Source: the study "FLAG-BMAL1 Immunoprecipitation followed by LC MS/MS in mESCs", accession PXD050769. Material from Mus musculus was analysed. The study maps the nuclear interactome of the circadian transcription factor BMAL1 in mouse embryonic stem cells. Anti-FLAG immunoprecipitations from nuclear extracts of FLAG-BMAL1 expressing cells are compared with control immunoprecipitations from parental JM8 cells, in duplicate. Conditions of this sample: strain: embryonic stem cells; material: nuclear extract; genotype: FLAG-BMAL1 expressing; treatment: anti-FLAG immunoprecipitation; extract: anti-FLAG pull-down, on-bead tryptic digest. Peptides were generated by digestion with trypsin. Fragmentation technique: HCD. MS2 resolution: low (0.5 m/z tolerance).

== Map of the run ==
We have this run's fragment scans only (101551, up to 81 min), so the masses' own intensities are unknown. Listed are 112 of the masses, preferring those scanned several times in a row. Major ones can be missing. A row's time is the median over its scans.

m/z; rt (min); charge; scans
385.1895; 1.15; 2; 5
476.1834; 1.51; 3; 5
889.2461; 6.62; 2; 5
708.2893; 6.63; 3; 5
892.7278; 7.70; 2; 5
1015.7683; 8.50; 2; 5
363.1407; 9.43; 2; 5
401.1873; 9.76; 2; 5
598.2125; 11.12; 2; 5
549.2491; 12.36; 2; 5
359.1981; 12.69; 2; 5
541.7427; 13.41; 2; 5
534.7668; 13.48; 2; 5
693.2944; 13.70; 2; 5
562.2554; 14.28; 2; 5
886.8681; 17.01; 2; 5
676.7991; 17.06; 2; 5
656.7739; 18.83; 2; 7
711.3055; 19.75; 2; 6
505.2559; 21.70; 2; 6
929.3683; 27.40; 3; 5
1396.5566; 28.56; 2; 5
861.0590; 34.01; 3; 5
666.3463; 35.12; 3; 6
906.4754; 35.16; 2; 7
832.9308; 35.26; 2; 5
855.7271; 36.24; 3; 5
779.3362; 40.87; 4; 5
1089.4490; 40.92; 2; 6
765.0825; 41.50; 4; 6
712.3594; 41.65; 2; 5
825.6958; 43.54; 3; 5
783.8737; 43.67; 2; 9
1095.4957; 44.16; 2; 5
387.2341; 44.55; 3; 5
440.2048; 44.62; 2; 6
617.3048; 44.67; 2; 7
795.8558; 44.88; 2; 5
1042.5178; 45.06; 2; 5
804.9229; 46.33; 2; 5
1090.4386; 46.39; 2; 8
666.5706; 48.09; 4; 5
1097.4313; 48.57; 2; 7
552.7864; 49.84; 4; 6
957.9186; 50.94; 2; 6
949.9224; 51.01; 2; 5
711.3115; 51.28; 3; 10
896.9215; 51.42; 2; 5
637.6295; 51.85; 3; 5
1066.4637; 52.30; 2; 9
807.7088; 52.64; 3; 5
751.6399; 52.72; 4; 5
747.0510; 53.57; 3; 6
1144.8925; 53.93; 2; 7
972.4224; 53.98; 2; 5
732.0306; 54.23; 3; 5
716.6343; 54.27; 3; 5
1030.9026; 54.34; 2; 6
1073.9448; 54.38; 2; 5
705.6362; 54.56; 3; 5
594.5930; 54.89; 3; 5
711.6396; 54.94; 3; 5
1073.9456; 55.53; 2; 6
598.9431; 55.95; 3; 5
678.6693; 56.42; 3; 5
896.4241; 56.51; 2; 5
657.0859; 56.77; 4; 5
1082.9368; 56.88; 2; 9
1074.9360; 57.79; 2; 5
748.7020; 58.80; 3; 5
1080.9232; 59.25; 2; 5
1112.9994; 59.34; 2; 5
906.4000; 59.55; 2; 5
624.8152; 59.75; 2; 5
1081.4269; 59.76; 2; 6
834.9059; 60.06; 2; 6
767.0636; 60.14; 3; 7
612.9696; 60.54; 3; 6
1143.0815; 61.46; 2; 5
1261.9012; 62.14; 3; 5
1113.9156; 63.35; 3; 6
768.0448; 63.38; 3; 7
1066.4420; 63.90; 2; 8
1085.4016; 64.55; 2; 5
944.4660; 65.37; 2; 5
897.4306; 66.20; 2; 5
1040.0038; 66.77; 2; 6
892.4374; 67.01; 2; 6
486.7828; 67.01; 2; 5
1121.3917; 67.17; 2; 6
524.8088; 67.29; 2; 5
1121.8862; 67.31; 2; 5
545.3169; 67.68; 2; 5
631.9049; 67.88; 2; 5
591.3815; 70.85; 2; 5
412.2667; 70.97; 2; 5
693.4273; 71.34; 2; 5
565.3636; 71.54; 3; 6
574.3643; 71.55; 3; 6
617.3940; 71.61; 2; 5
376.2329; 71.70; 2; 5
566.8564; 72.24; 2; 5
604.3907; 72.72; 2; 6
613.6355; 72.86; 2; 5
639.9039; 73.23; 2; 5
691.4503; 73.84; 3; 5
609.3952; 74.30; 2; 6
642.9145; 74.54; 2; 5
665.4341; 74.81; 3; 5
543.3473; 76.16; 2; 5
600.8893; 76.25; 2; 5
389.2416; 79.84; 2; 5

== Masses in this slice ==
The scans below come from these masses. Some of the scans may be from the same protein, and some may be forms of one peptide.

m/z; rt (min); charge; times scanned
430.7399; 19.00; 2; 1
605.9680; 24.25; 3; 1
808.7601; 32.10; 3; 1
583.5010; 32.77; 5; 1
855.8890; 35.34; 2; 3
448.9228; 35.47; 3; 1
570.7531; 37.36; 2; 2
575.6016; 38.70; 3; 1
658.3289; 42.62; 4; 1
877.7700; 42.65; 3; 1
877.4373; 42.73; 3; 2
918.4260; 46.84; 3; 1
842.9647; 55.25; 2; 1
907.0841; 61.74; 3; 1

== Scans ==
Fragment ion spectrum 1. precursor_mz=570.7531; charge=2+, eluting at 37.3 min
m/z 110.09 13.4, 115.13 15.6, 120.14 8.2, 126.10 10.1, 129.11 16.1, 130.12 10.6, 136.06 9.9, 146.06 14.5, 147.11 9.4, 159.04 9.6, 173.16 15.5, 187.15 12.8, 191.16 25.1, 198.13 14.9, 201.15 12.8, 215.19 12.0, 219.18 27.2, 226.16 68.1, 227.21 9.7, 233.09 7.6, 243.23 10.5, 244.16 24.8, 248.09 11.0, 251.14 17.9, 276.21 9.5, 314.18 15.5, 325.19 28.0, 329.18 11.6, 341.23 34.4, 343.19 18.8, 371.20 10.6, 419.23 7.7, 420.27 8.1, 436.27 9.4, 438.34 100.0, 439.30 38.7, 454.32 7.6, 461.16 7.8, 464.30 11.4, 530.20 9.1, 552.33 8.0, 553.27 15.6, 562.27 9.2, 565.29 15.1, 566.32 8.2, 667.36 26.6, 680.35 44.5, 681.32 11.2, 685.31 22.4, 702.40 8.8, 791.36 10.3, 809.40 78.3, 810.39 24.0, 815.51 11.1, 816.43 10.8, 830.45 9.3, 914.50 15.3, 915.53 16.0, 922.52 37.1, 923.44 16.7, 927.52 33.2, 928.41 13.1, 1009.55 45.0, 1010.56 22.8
Sequence: MSIEDENFR
Assignment confidence: 0.99
Matched peaks: 120.14 imm F, 191.16 a2, 201.15 b2-H2O, 219.18 b2, 314.18 b3-H2O, 419.23 y3-NH3, 436.27 y3, 461.16 b4, 565.29 y4, 680.35 y5, 681.32 y5 isotope, 791.36 y6-H2O or a7, 809.40 y6, 810.39 y6 isotope, 922.52 y7, 923.44 y7 isotope, 1009.55 y8, 1010.56 y8 isotope

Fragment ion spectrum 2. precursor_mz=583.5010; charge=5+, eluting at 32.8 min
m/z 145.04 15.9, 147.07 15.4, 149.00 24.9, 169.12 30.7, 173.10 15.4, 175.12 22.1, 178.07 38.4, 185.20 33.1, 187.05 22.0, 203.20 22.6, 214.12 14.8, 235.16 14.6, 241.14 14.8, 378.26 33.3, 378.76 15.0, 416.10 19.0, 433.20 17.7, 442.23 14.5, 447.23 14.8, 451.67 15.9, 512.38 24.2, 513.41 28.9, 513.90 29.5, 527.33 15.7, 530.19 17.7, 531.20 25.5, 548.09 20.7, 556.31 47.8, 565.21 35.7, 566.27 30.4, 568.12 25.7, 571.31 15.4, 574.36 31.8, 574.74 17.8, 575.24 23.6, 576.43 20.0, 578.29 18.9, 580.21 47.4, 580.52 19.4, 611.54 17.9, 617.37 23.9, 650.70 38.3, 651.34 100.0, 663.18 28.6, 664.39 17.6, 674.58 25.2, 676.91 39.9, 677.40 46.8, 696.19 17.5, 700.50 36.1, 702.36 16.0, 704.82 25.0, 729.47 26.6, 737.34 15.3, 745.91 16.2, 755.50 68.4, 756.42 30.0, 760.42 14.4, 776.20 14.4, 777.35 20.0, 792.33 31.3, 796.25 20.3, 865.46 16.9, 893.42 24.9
Sequence: VYREDETATEETHPVSWKPEIIKR
Assignment confidence: 0.99
Matched peaks: 175.12 y1, 235.16 a2, 378.26 y6++, 416.10 y3, 447.23 b7++, 512.38 y4-NH3, 530.19 b4-H2O, 531.20 b4-NH3 or y13+++, 574.36 y14+++, 580.21 precursor-H2O^5, 650.70 y16+++, 663.18 b5, 674.58 y17+++, 676.91 y11++, 755.50 y6, 756.42 y6 isotope, 792.33 b6, 796.25 y13++, 893.42 b7

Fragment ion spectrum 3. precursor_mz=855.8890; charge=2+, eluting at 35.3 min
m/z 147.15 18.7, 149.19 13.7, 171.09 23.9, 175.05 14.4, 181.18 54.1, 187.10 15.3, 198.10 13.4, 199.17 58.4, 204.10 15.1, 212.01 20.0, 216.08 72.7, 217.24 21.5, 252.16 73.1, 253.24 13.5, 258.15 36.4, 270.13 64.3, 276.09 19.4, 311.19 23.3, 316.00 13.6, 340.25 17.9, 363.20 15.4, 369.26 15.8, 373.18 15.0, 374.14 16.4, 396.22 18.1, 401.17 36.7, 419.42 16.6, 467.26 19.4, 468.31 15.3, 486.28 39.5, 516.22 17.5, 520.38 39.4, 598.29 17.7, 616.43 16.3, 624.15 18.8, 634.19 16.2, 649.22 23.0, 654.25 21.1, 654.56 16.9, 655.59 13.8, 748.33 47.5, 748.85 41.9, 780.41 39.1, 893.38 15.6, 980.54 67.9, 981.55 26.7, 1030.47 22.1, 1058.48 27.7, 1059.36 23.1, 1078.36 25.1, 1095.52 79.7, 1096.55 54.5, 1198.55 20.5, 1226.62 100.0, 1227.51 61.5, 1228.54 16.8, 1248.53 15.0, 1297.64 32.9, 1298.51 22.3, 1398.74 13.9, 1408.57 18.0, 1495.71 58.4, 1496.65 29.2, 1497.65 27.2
Sequence: SQPTAMN(deam)SIMETGNTK
Assignment confidence: 0.95
Matched peaks: 147.15 y1, 198.10 b2-H2O, 199.17 b2-NH3, 216.08 b2, 396.22 b4-H2O, 419.42 y4, 467.26 b5-H2O, 520.38 y5, 598.29 b6-H2O, 616.43 b6, 649.22 y6 or y12++, 748.33 y14++, 780.41 y7, 893.38 y8, 980.54 y9, 981.55 y9 isotope, 1095.52 y10, 1096.55 y10 isotope, 1226.62 y11, 1227.51 y11 isotope, 1297.64 y12, 1298.51 y12 isotope, 1398.74 y13, 1495.71 y14, 1496.65 y14 isotope

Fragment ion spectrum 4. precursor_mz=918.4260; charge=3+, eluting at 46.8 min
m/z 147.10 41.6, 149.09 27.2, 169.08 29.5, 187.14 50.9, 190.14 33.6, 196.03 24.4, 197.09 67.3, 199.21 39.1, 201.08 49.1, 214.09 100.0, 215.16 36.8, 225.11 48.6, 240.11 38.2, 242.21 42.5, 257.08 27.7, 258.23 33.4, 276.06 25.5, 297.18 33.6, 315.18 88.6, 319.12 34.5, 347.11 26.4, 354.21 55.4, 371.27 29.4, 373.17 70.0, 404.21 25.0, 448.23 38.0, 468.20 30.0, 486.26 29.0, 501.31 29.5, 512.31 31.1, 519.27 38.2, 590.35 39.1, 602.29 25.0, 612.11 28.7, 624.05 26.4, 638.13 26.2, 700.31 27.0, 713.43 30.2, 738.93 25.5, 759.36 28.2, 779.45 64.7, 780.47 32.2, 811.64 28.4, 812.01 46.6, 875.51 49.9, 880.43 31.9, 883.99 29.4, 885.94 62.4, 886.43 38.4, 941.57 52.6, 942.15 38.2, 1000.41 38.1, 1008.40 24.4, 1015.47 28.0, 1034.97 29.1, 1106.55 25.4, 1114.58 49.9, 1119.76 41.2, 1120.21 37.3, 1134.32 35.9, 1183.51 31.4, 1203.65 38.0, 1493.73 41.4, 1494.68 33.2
Sequence: QLEDPDGSFSNAEM(ox)TDLSVAQKPEK at M+1
Assignment confidence: 0.90
Matched peaks: 147.10 y1, 187.14 y3++, 214.09 a2, 225.11 b2-NH3, 242.21 b2, 276.06 y2, 315.18 y5++, 371.27 b3, 373.17 y3, 468.20 b4-H2O, 486.26 b4, 501.31 y4, 700.31 y6, 875.51 y24+++, 886.43 y8, 1114.58 y10, 1134.32 y21++

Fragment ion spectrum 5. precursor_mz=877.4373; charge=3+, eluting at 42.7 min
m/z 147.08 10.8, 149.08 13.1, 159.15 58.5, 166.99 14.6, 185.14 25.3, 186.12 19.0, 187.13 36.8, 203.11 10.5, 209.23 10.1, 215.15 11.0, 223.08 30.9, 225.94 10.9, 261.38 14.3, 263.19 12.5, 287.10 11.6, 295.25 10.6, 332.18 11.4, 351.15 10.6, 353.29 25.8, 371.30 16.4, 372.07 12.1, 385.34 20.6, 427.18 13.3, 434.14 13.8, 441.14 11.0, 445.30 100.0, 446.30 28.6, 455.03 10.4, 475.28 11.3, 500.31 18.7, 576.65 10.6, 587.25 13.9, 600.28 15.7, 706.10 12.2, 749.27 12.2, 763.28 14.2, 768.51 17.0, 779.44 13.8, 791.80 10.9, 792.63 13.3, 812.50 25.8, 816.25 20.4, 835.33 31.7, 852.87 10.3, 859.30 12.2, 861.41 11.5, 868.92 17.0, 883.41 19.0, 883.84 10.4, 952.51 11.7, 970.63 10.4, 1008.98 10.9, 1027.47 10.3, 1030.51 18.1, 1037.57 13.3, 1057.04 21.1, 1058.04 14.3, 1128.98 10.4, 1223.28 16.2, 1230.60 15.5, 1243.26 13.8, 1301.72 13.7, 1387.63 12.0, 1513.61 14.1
Sequence: SVTTEPSSLKSPDASIFDSHVPSNK
Assignment confidence: 0.99
Matched peaks: 147.08 y1, 159.15 a2, 187.13 b2, 223.08 y4++, 371.30 b4-H2O, 445.30 y4, 446.30 y4 isotope, 500.31 b5-H2O, 768.51 y7, 883.41 y8, 1008.98 y19++, 1030.51 y9 or b10, 1057.04 y20++, 1230.60 y11, 1301.72 y12, 1513.61 y14

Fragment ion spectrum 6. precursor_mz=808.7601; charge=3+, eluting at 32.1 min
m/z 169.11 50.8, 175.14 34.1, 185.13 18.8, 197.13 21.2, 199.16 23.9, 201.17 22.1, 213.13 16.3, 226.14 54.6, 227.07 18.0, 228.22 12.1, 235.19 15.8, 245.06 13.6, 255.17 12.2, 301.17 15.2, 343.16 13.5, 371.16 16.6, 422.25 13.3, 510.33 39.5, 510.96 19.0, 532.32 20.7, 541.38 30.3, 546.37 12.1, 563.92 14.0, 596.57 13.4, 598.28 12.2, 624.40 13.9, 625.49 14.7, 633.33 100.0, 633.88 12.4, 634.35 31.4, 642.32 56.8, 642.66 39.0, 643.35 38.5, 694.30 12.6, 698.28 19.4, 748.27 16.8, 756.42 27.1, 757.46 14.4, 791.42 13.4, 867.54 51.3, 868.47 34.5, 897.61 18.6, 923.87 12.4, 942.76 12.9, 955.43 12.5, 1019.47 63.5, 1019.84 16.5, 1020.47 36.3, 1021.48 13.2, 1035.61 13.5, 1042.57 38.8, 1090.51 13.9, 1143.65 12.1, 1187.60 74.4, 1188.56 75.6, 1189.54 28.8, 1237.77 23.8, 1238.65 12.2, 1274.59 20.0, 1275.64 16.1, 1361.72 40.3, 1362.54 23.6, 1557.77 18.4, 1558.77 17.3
Sequence: RASILTPKPVSSPAPSSN(deam)GQLC(cam)R
Assignment confidence: 0.95
Matched peaks: 175.14 y1, 510.33 y9++, 532.32 b10++, 541.38 b5, 598.28 b18+++, 624.40 b6-H2O, 625.49 b6-NH3, 633.33 y5, 642.32 b6, 748.27 y6, 867.54 b8, 868.47 b8 isotope, 942.76 y18++, 1019.47 y9, 1090.51 y10, 1187.60 y11, 1237.77 b12, 1238.65 b12 isotope, 1274.59 y12, 1275.64 y12 isotope, 1361.72 y13, 1362.54 y13 isotope, 1557.77 y15, 1558.77 y15 isotope

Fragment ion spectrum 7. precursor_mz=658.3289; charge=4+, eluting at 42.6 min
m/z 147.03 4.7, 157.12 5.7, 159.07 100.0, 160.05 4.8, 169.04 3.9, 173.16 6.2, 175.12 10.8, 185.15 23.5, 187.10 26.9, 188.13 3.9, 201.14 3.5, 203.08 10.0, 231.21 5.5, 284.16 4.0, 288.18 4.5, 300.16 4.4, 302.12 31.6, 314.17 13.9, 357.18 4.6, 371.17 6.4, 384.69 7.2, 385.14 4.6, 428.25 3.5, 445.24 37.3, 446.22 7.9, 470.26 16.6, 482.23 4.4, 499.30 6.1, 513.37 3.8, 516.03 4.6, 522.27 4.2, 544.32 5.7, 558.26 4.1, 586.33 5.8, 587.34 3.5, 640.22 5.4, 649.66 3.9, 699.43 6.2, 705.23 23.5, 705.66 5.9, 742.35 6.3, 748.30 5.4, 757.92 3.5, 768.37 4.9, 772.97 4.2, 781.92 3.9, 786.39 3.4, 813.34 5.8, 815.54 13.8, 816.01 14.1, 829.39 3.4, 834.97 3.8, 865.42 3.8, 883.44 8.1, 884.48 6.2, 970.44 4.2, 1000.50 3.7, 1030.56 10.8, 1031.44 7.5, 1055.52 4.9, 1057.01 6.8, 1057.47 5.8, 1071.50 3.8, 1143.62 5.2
The same neutral mass as scan 5, at another charge and at about the same time. The peaks in common include scan 5's b2, y1, y4, y7, y8 and y20++.
Sequence: SVTTEPSSLKSPDASIFDSHVPSNK
Assignment confidence: 0.99
Matched peaks: 147.03 y1, 159.07 a2, 187.10 b2, 288.18 b3, 371.17 b4-H2O, 384.69 y7++, 428.25 y4-NH3, 445.24 y4, 446.22 y4 isotope, 544.32 y5, 705.23 y20+++, 768.37 y7, 815.54 y23+++, 883.44 y8, 1030.56 b10 or y9, 1057.01 y20++, 1143.62 y10

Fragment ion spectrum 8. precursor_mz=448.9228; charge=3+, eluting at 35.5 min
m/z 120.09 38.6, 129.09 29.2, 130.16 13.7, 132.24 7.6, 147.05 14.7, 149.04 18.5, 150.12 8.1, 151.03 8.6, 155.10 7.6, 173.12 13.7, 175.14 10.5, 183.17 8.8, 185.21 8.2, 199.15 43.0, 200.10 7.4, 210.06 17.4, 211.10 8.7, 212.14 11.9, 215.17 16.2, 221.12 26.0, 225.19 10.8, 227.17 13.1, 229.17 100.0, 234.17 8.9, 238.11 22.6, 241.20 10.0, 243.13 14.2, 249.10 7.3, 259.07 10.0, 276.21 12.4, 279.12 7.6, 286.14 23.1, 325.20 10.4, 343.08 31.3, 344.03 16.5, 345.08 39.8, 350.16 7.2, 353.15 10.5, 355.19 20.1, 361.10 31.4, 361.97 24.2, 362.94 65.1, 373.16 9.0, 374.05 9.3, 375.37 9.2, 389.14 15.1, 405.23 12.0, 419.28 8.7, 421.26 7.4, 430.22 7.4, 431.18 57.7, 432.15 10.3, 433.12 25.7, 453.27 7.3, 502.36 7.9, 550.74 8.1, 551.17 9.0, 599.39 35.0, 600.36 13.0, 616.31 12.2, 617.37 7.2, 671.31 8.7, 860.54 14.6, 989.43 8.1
Sequence: IIEENFPNIKK
Assignment confidence: 0.50
Also possible: IIEENFPNLKK (prob. 0.50)
The sequence fits with Ile and with Leu.
Matched peaks, taking the likeliest candidate: 120.09 imm F, 129.09 y1-H2O, 147.05 y1, 199.15 a2, 227.17 b2, 374.05 y6++ or b6++, 431.18 y7++, 502.36 y4, 599.39 y5 or b5, 616.31 y10++, 860.54 y7, 989.43 y8

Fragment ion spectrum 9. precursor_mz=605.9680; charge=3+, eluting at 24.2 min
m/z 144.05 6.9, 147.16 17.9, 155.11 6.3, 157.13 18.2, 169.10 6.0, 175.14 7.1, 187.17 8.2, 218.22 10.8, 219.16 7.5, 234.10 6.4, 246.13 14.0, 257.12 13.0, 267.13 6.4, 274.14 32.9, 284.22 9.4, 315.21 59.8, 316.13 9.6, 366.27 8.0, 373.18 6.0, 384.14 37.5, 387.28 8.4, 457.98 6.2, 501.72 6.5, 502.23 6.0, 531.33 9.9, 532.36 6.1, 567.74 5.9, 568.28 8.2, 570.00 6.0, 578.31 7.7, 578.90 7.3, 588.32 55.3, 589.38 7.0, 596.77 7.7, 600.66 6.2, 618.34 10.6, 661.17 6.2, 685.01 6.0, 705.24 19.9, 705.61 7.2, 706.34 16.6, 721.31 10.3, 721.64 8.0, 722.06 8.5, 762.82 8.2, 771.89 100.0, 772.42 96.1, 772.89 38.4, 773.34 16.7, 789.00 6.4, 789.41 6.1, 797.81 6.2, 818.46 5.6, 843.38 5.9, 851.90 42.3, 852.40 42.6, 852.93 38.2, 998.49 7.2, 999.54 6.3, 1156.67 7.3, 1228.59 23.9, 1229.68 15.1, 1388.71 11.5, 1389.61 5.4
Sequence: LC(cam)TERPGPSLSSSEPAK
Assignment confidence: 0.99
Matched peaks: 147.16 y1, 218.22 y2, 246.13 a2, 257.12 b2-NH3 or y5-H2O++, 274.14 b2, 315.21 y3, 501.72 y10++, 531.33 y5, 568.28 y16+++, 570.00 y12-H2O++, 578.90 y12++, 618.34 y6, 705.24 y7, 721.31 y14++, 762.82 y15-H2O++, 771.89 y15++, 818.46 y8, 852.40 y16++, 998.49 b9, 1156.67 y12

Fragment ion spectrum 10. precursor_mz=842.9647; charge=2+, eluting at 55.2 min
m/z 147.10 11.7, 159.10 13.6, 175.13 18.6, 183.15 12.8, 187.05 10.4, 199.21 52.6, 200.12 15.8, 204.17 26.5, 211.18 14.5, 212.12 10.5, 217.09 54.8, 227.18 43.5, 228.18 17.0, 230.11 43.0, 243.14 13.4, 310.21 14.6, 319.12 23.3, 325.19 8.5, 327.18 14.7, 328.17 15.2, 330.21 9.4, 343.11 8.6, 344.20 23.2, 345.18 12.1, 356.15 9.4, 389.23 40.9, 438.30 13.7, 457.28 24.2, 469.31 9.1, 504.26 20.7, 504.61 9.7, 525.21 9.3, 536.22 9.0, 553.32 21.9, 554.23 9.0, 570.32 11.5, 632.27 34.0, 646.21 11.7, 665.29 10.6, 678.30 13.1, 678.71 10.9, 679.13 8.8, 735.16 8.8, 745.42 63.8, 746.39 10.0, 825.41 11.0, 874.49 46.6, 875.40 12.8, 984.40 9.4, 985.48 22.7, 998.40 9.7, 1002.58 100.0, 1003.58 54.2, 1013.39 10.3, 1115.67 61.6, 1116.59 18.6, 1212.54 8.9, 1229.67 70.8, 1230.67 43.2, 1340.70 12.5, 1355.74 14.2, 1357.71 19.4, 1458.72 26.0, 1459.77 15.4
Sequence: ILTQNIQEIQDTIR
Assignment confidence: 0.99
Matched peaks: 175.13 y1, 199.21 a2, 227.18 b2, 310.21 b3-H2O, 328.17 b3, 389.23 y3, 438.30 b4-H2O, 504.26 y4, 553.32 b5-NH3, 554.23 b5-NH3 isotope, 570.32 b5, 632.27 y5, 745.42 y6, 746.39 y6 isotope, 874.49 y7, 875.40 y7 isotope, 985.48 y8-NH3, 1002.58 y8, 1003.58 y8 isotope, 1115.67 y9, 1116.59 y9 isotope, 1229.67 y10, 1230.67 y10 isotope, 1340.70 y11-NH3, 1357.71 y11, 1458.72 y12, 1459.77 y12 isotope

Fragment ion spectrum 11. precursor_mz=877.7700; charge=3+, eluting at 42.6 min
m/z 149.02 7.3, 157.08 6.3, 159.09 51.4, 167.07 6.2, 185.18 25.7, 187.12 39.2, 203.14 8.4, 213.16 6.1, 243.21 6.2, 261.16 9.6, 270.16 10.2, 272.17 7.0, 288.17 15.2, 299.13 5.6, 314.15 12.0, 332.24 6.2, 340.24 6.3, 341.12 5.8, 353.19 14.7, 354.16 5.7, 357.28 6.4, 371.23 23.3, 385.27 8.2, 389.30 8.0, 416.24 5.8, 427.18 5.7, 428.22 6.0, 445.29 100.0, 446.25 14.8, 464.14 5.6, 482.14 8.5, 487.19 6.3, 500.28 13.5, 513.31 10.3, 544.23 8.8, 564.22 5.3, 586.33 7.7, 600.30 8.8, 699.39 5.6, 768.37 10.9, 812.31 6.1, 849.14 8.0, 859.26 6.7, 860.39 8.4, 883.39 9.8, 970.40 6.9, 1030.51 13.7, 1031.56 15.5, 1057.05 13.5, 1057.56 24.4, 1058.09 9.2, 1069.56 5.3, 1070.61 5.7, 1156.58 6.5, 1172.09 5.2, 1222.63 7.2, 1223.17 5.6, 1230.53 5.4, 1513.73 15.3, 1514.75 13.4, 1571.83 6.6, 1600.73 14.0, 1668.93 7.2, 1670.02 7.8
Sequence: SVTTEPSSLKSPDASIFDSHVPSNK at M+1
Assignment confidence: 0.99
Matched peaks: 159.09 a2, 187.12 b2, 243.21 y2-H2O, 261.16 y2, 270.16 b3-H2O, 288.17 b3, 371.23 b4-H2O, 389.30 b4, 427.18 y4-H2O, 428.22 y4-NH3, 445.29 y4, 446.25 y4 isotope, 500.28 b5-H2O, 544.23 y5, 768.37 y7, 883.39 y8, 1030.51 y9 or b10, 1057.05 y20++, 1172.09 y22++, 1222.63 y23++, 1230.53 y11, 1513.73 y14, 1514.75 y14 isotope, 1600.73 y15 or b16

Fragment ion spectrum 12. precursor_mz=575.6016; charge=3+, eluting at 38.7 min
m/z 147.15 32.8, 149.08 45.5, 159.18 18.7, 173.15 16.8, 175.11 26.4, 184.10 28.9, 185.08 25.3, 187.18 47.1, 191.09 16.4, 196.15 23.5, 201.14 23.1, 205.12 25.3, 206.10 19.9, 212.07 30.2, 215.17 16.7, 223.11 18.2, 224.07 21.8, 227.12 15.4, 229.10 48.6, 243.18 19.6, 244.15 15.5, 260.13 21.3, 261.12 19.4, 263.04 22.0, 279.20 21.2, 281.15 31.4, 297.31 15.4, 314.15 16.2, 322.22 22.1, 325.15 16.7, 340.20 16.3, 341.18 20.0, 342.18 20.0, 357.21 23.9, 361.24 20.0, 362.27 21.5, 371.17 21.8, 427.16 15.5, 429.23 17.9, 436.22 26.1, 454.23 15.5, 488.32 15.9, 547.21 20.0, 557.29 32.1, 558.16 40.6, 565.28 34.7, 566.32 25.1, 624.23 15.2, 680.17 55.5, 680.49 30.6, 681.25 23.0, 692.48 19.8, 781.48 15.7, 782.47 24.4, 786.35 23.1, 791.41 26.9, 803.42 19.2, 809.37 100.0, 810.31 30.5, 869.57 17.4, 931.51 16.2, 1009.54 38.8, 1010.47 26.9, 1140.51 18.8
Relative to scan 1, this peptide measures about 584.29 Da heavier. Shared peaks include that scan's y3, y4, y5, y6 and y8. Moved by the same mass: scan 1's b2 to 803.42 (b7 here).
Sequence: NNLDKMSIEDENFR
Assignment confidence: 0.99
Matched peaks: 175.11 y1, 201.14 a2, 212.07 b2-NH3, 229.10 b2, 314.15 a3, 322.22 y2, 325.15 b3-NH3, 429.23 a4, 436.22 y3, 557.29 a5, 565.28 y4, 680.17 y5, 692.48 y11++, 803.42 b7, 809.37 y6, 810.31 y6 isotope, 1009.54 y8, 1010.47 y8 isotope, 1140.51 y9

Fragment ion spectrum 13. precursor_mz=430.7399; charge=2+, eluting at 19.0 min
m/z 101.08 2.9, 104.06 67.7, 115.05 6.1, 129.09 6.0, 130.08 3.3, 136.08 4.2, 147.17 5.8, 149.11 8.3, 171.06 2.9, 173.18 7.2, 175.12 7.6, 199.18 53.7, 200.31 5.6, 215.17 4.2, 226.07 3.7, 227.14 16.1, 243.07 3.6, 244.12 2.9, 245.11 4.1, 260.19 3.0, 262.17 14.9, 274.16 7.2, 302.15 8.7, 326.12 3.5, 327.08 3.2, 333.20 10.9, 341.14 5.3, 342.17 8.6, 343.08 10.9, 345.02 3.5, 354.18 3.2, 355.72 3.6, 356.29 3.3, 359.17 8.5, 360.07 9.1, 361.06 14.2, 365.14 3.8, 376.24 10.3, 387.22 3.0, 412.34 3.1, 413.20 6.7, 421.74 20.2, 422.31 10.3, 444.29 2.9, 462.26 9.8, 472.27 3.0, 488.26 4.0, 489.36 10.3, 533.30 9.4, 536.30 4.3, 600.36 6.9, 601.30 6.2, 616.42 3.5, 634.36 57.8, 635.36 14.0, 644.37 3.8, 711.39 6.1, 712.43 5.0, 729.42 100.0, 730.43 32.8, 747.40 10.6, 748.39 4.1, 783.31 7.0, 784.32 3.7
Sequence: LLTAEADK
Assignment confidence: 0.99
Matched peaks: 129.09 y1-H2O, 147.17 y1, 199.18 a2, 227.14 b2, 245.11 y2-NH3, 262.17 y2, 333.20 y3, 421.74 precursor-H2O++, 444.29 y4-H2O, 462.26 y4, 533.30 y5, 634.36 y6, 635.36 y6 isotope, 729.42 y7-H2O, 730.43 y7-H2O isotope, 747.40 y7, 748.39 y7 isotope

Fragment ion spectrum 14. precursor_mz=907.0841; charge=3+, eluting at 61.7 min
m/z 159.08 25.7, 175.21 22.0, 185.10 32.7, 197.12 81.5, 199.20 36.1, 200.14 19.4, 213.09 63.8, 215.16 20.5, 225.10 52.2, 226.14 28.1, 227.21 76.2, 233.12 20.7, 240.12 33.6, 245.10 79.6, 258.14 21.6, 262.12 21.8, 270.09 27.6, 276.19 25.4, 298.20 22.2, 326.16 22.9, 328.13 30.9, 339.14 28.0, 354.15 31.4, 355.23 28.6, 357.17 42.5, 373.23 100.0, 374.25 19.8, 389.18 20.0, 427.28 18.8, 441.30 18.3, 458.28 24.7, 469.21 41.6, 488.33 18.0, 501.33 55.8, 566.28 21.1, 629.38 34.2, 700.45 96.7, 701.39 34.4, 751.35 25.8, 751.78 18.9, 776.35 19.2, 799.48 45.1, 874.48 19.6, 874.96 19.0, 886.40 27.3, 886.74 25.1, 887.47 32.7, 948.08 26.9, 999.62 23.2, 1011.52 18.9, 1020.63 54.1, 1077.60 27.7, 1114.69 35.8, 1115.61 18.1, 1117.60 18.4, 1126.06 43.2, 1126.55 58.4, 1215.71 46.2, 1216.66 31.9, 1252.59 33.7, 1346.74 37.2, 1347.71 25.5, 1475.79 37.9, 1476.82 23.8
Sequence: (pyro)-QLEDPDGSFSNAEMTDLSVAQKPEK
Assignment confidence: 0.99
Matched peaks: 197.12 a2, 225.10 b2, 258.14 y2-H2O, 276.19 y2, 326.16 a3, 354.15 b3, 373.23 y3, 374.25 y3 isotope, 469.21 b4, 501.33 y4, 566.28 b5, 629.38 y5, 700.45 y6, 701.39 y6 isotope, 751.35 y21+++, 799.48 y7, 874.48 y16++, 886.40 y8, 948.08 y17++, 999.62 y9, 1077.60 y20++, 1114.69 y10, 1115.61 y10 isotope, 1126.06 y21++, 1215.71 y11, 1216.66 y11 isotope, 1346.74 y12, 1347.71 y12 isotope, 1475.79 y13, 1476.82 y13 isotope

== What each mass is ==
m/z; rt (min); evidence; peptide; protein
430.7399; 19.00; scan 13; LLTAEADK; Plrg1
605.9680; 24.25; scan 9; LC(cam)TERPGPSLSSSEPAK; Cipc
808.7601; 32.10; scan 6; RASILTPKPVSSPAPSSN(deam)GQLC(cam)R; Zc3h14
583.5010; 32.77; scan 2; VYREDETATEETHPVSWKPEIIKR; Plrg1
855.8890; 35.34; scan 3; SQPTAMN(deam)SIMETGNTK; Plrg1
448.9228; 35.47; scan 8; IIEENFPNIKK (I or L uncertain); a variant or close relative of LINE-1 retrotransposable element ORF1 protein (O08905)
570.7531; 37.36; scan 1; MSIEDENFR; Zc3h14
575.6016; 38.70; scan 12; NNLDKMSIEDENFR; Zc3h14
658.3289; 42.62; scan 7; SVTTEPSSLKSPDASIFDSHVPSNK; Zc3h14
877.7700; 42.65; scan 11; SVTTEPSSLKSPDASIFDSHVPSNK at M+1; Zc3h14
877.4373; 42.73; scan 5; SVTTEPSSLKSPDASIFDSHVPSNK; Zc3h14
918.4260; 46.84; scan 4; QLEDPDGSFSNAEM(ox)TDLSVAQKPEK at M+1; Zc3h14
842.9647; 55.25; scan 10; ILTQNIQEIQDTIR; LINE-1 retrotransposable element ORF1 protein (O08905)
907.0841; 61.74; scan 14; (pyro)-QLEDPDGSFSNAEMTDLSVAQKPEK; Zc3h14

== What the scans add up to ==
- Scans 1, 4, 5, 6, 7, 11, 12 and 14: 5 peptides of Zinc finger CCCH domain-containing protein 14 (Zc3h14, Q8BJ05). These scans cover residues 75-99, 279-292, 572-596 and 660-682 of its 735 residues.
- Scans 2, 3 and 13: 3 peptides of Pleiotropic regulator 1 (Plrg1, Q922V4). These scans cover residues 157-172, 476-483 and 487-510 of its 513 residues.
- Scans 8 and 10: 2 peptides of LINE-1 retrotransposable element ORF1 protein (O08905) or of its close relatives.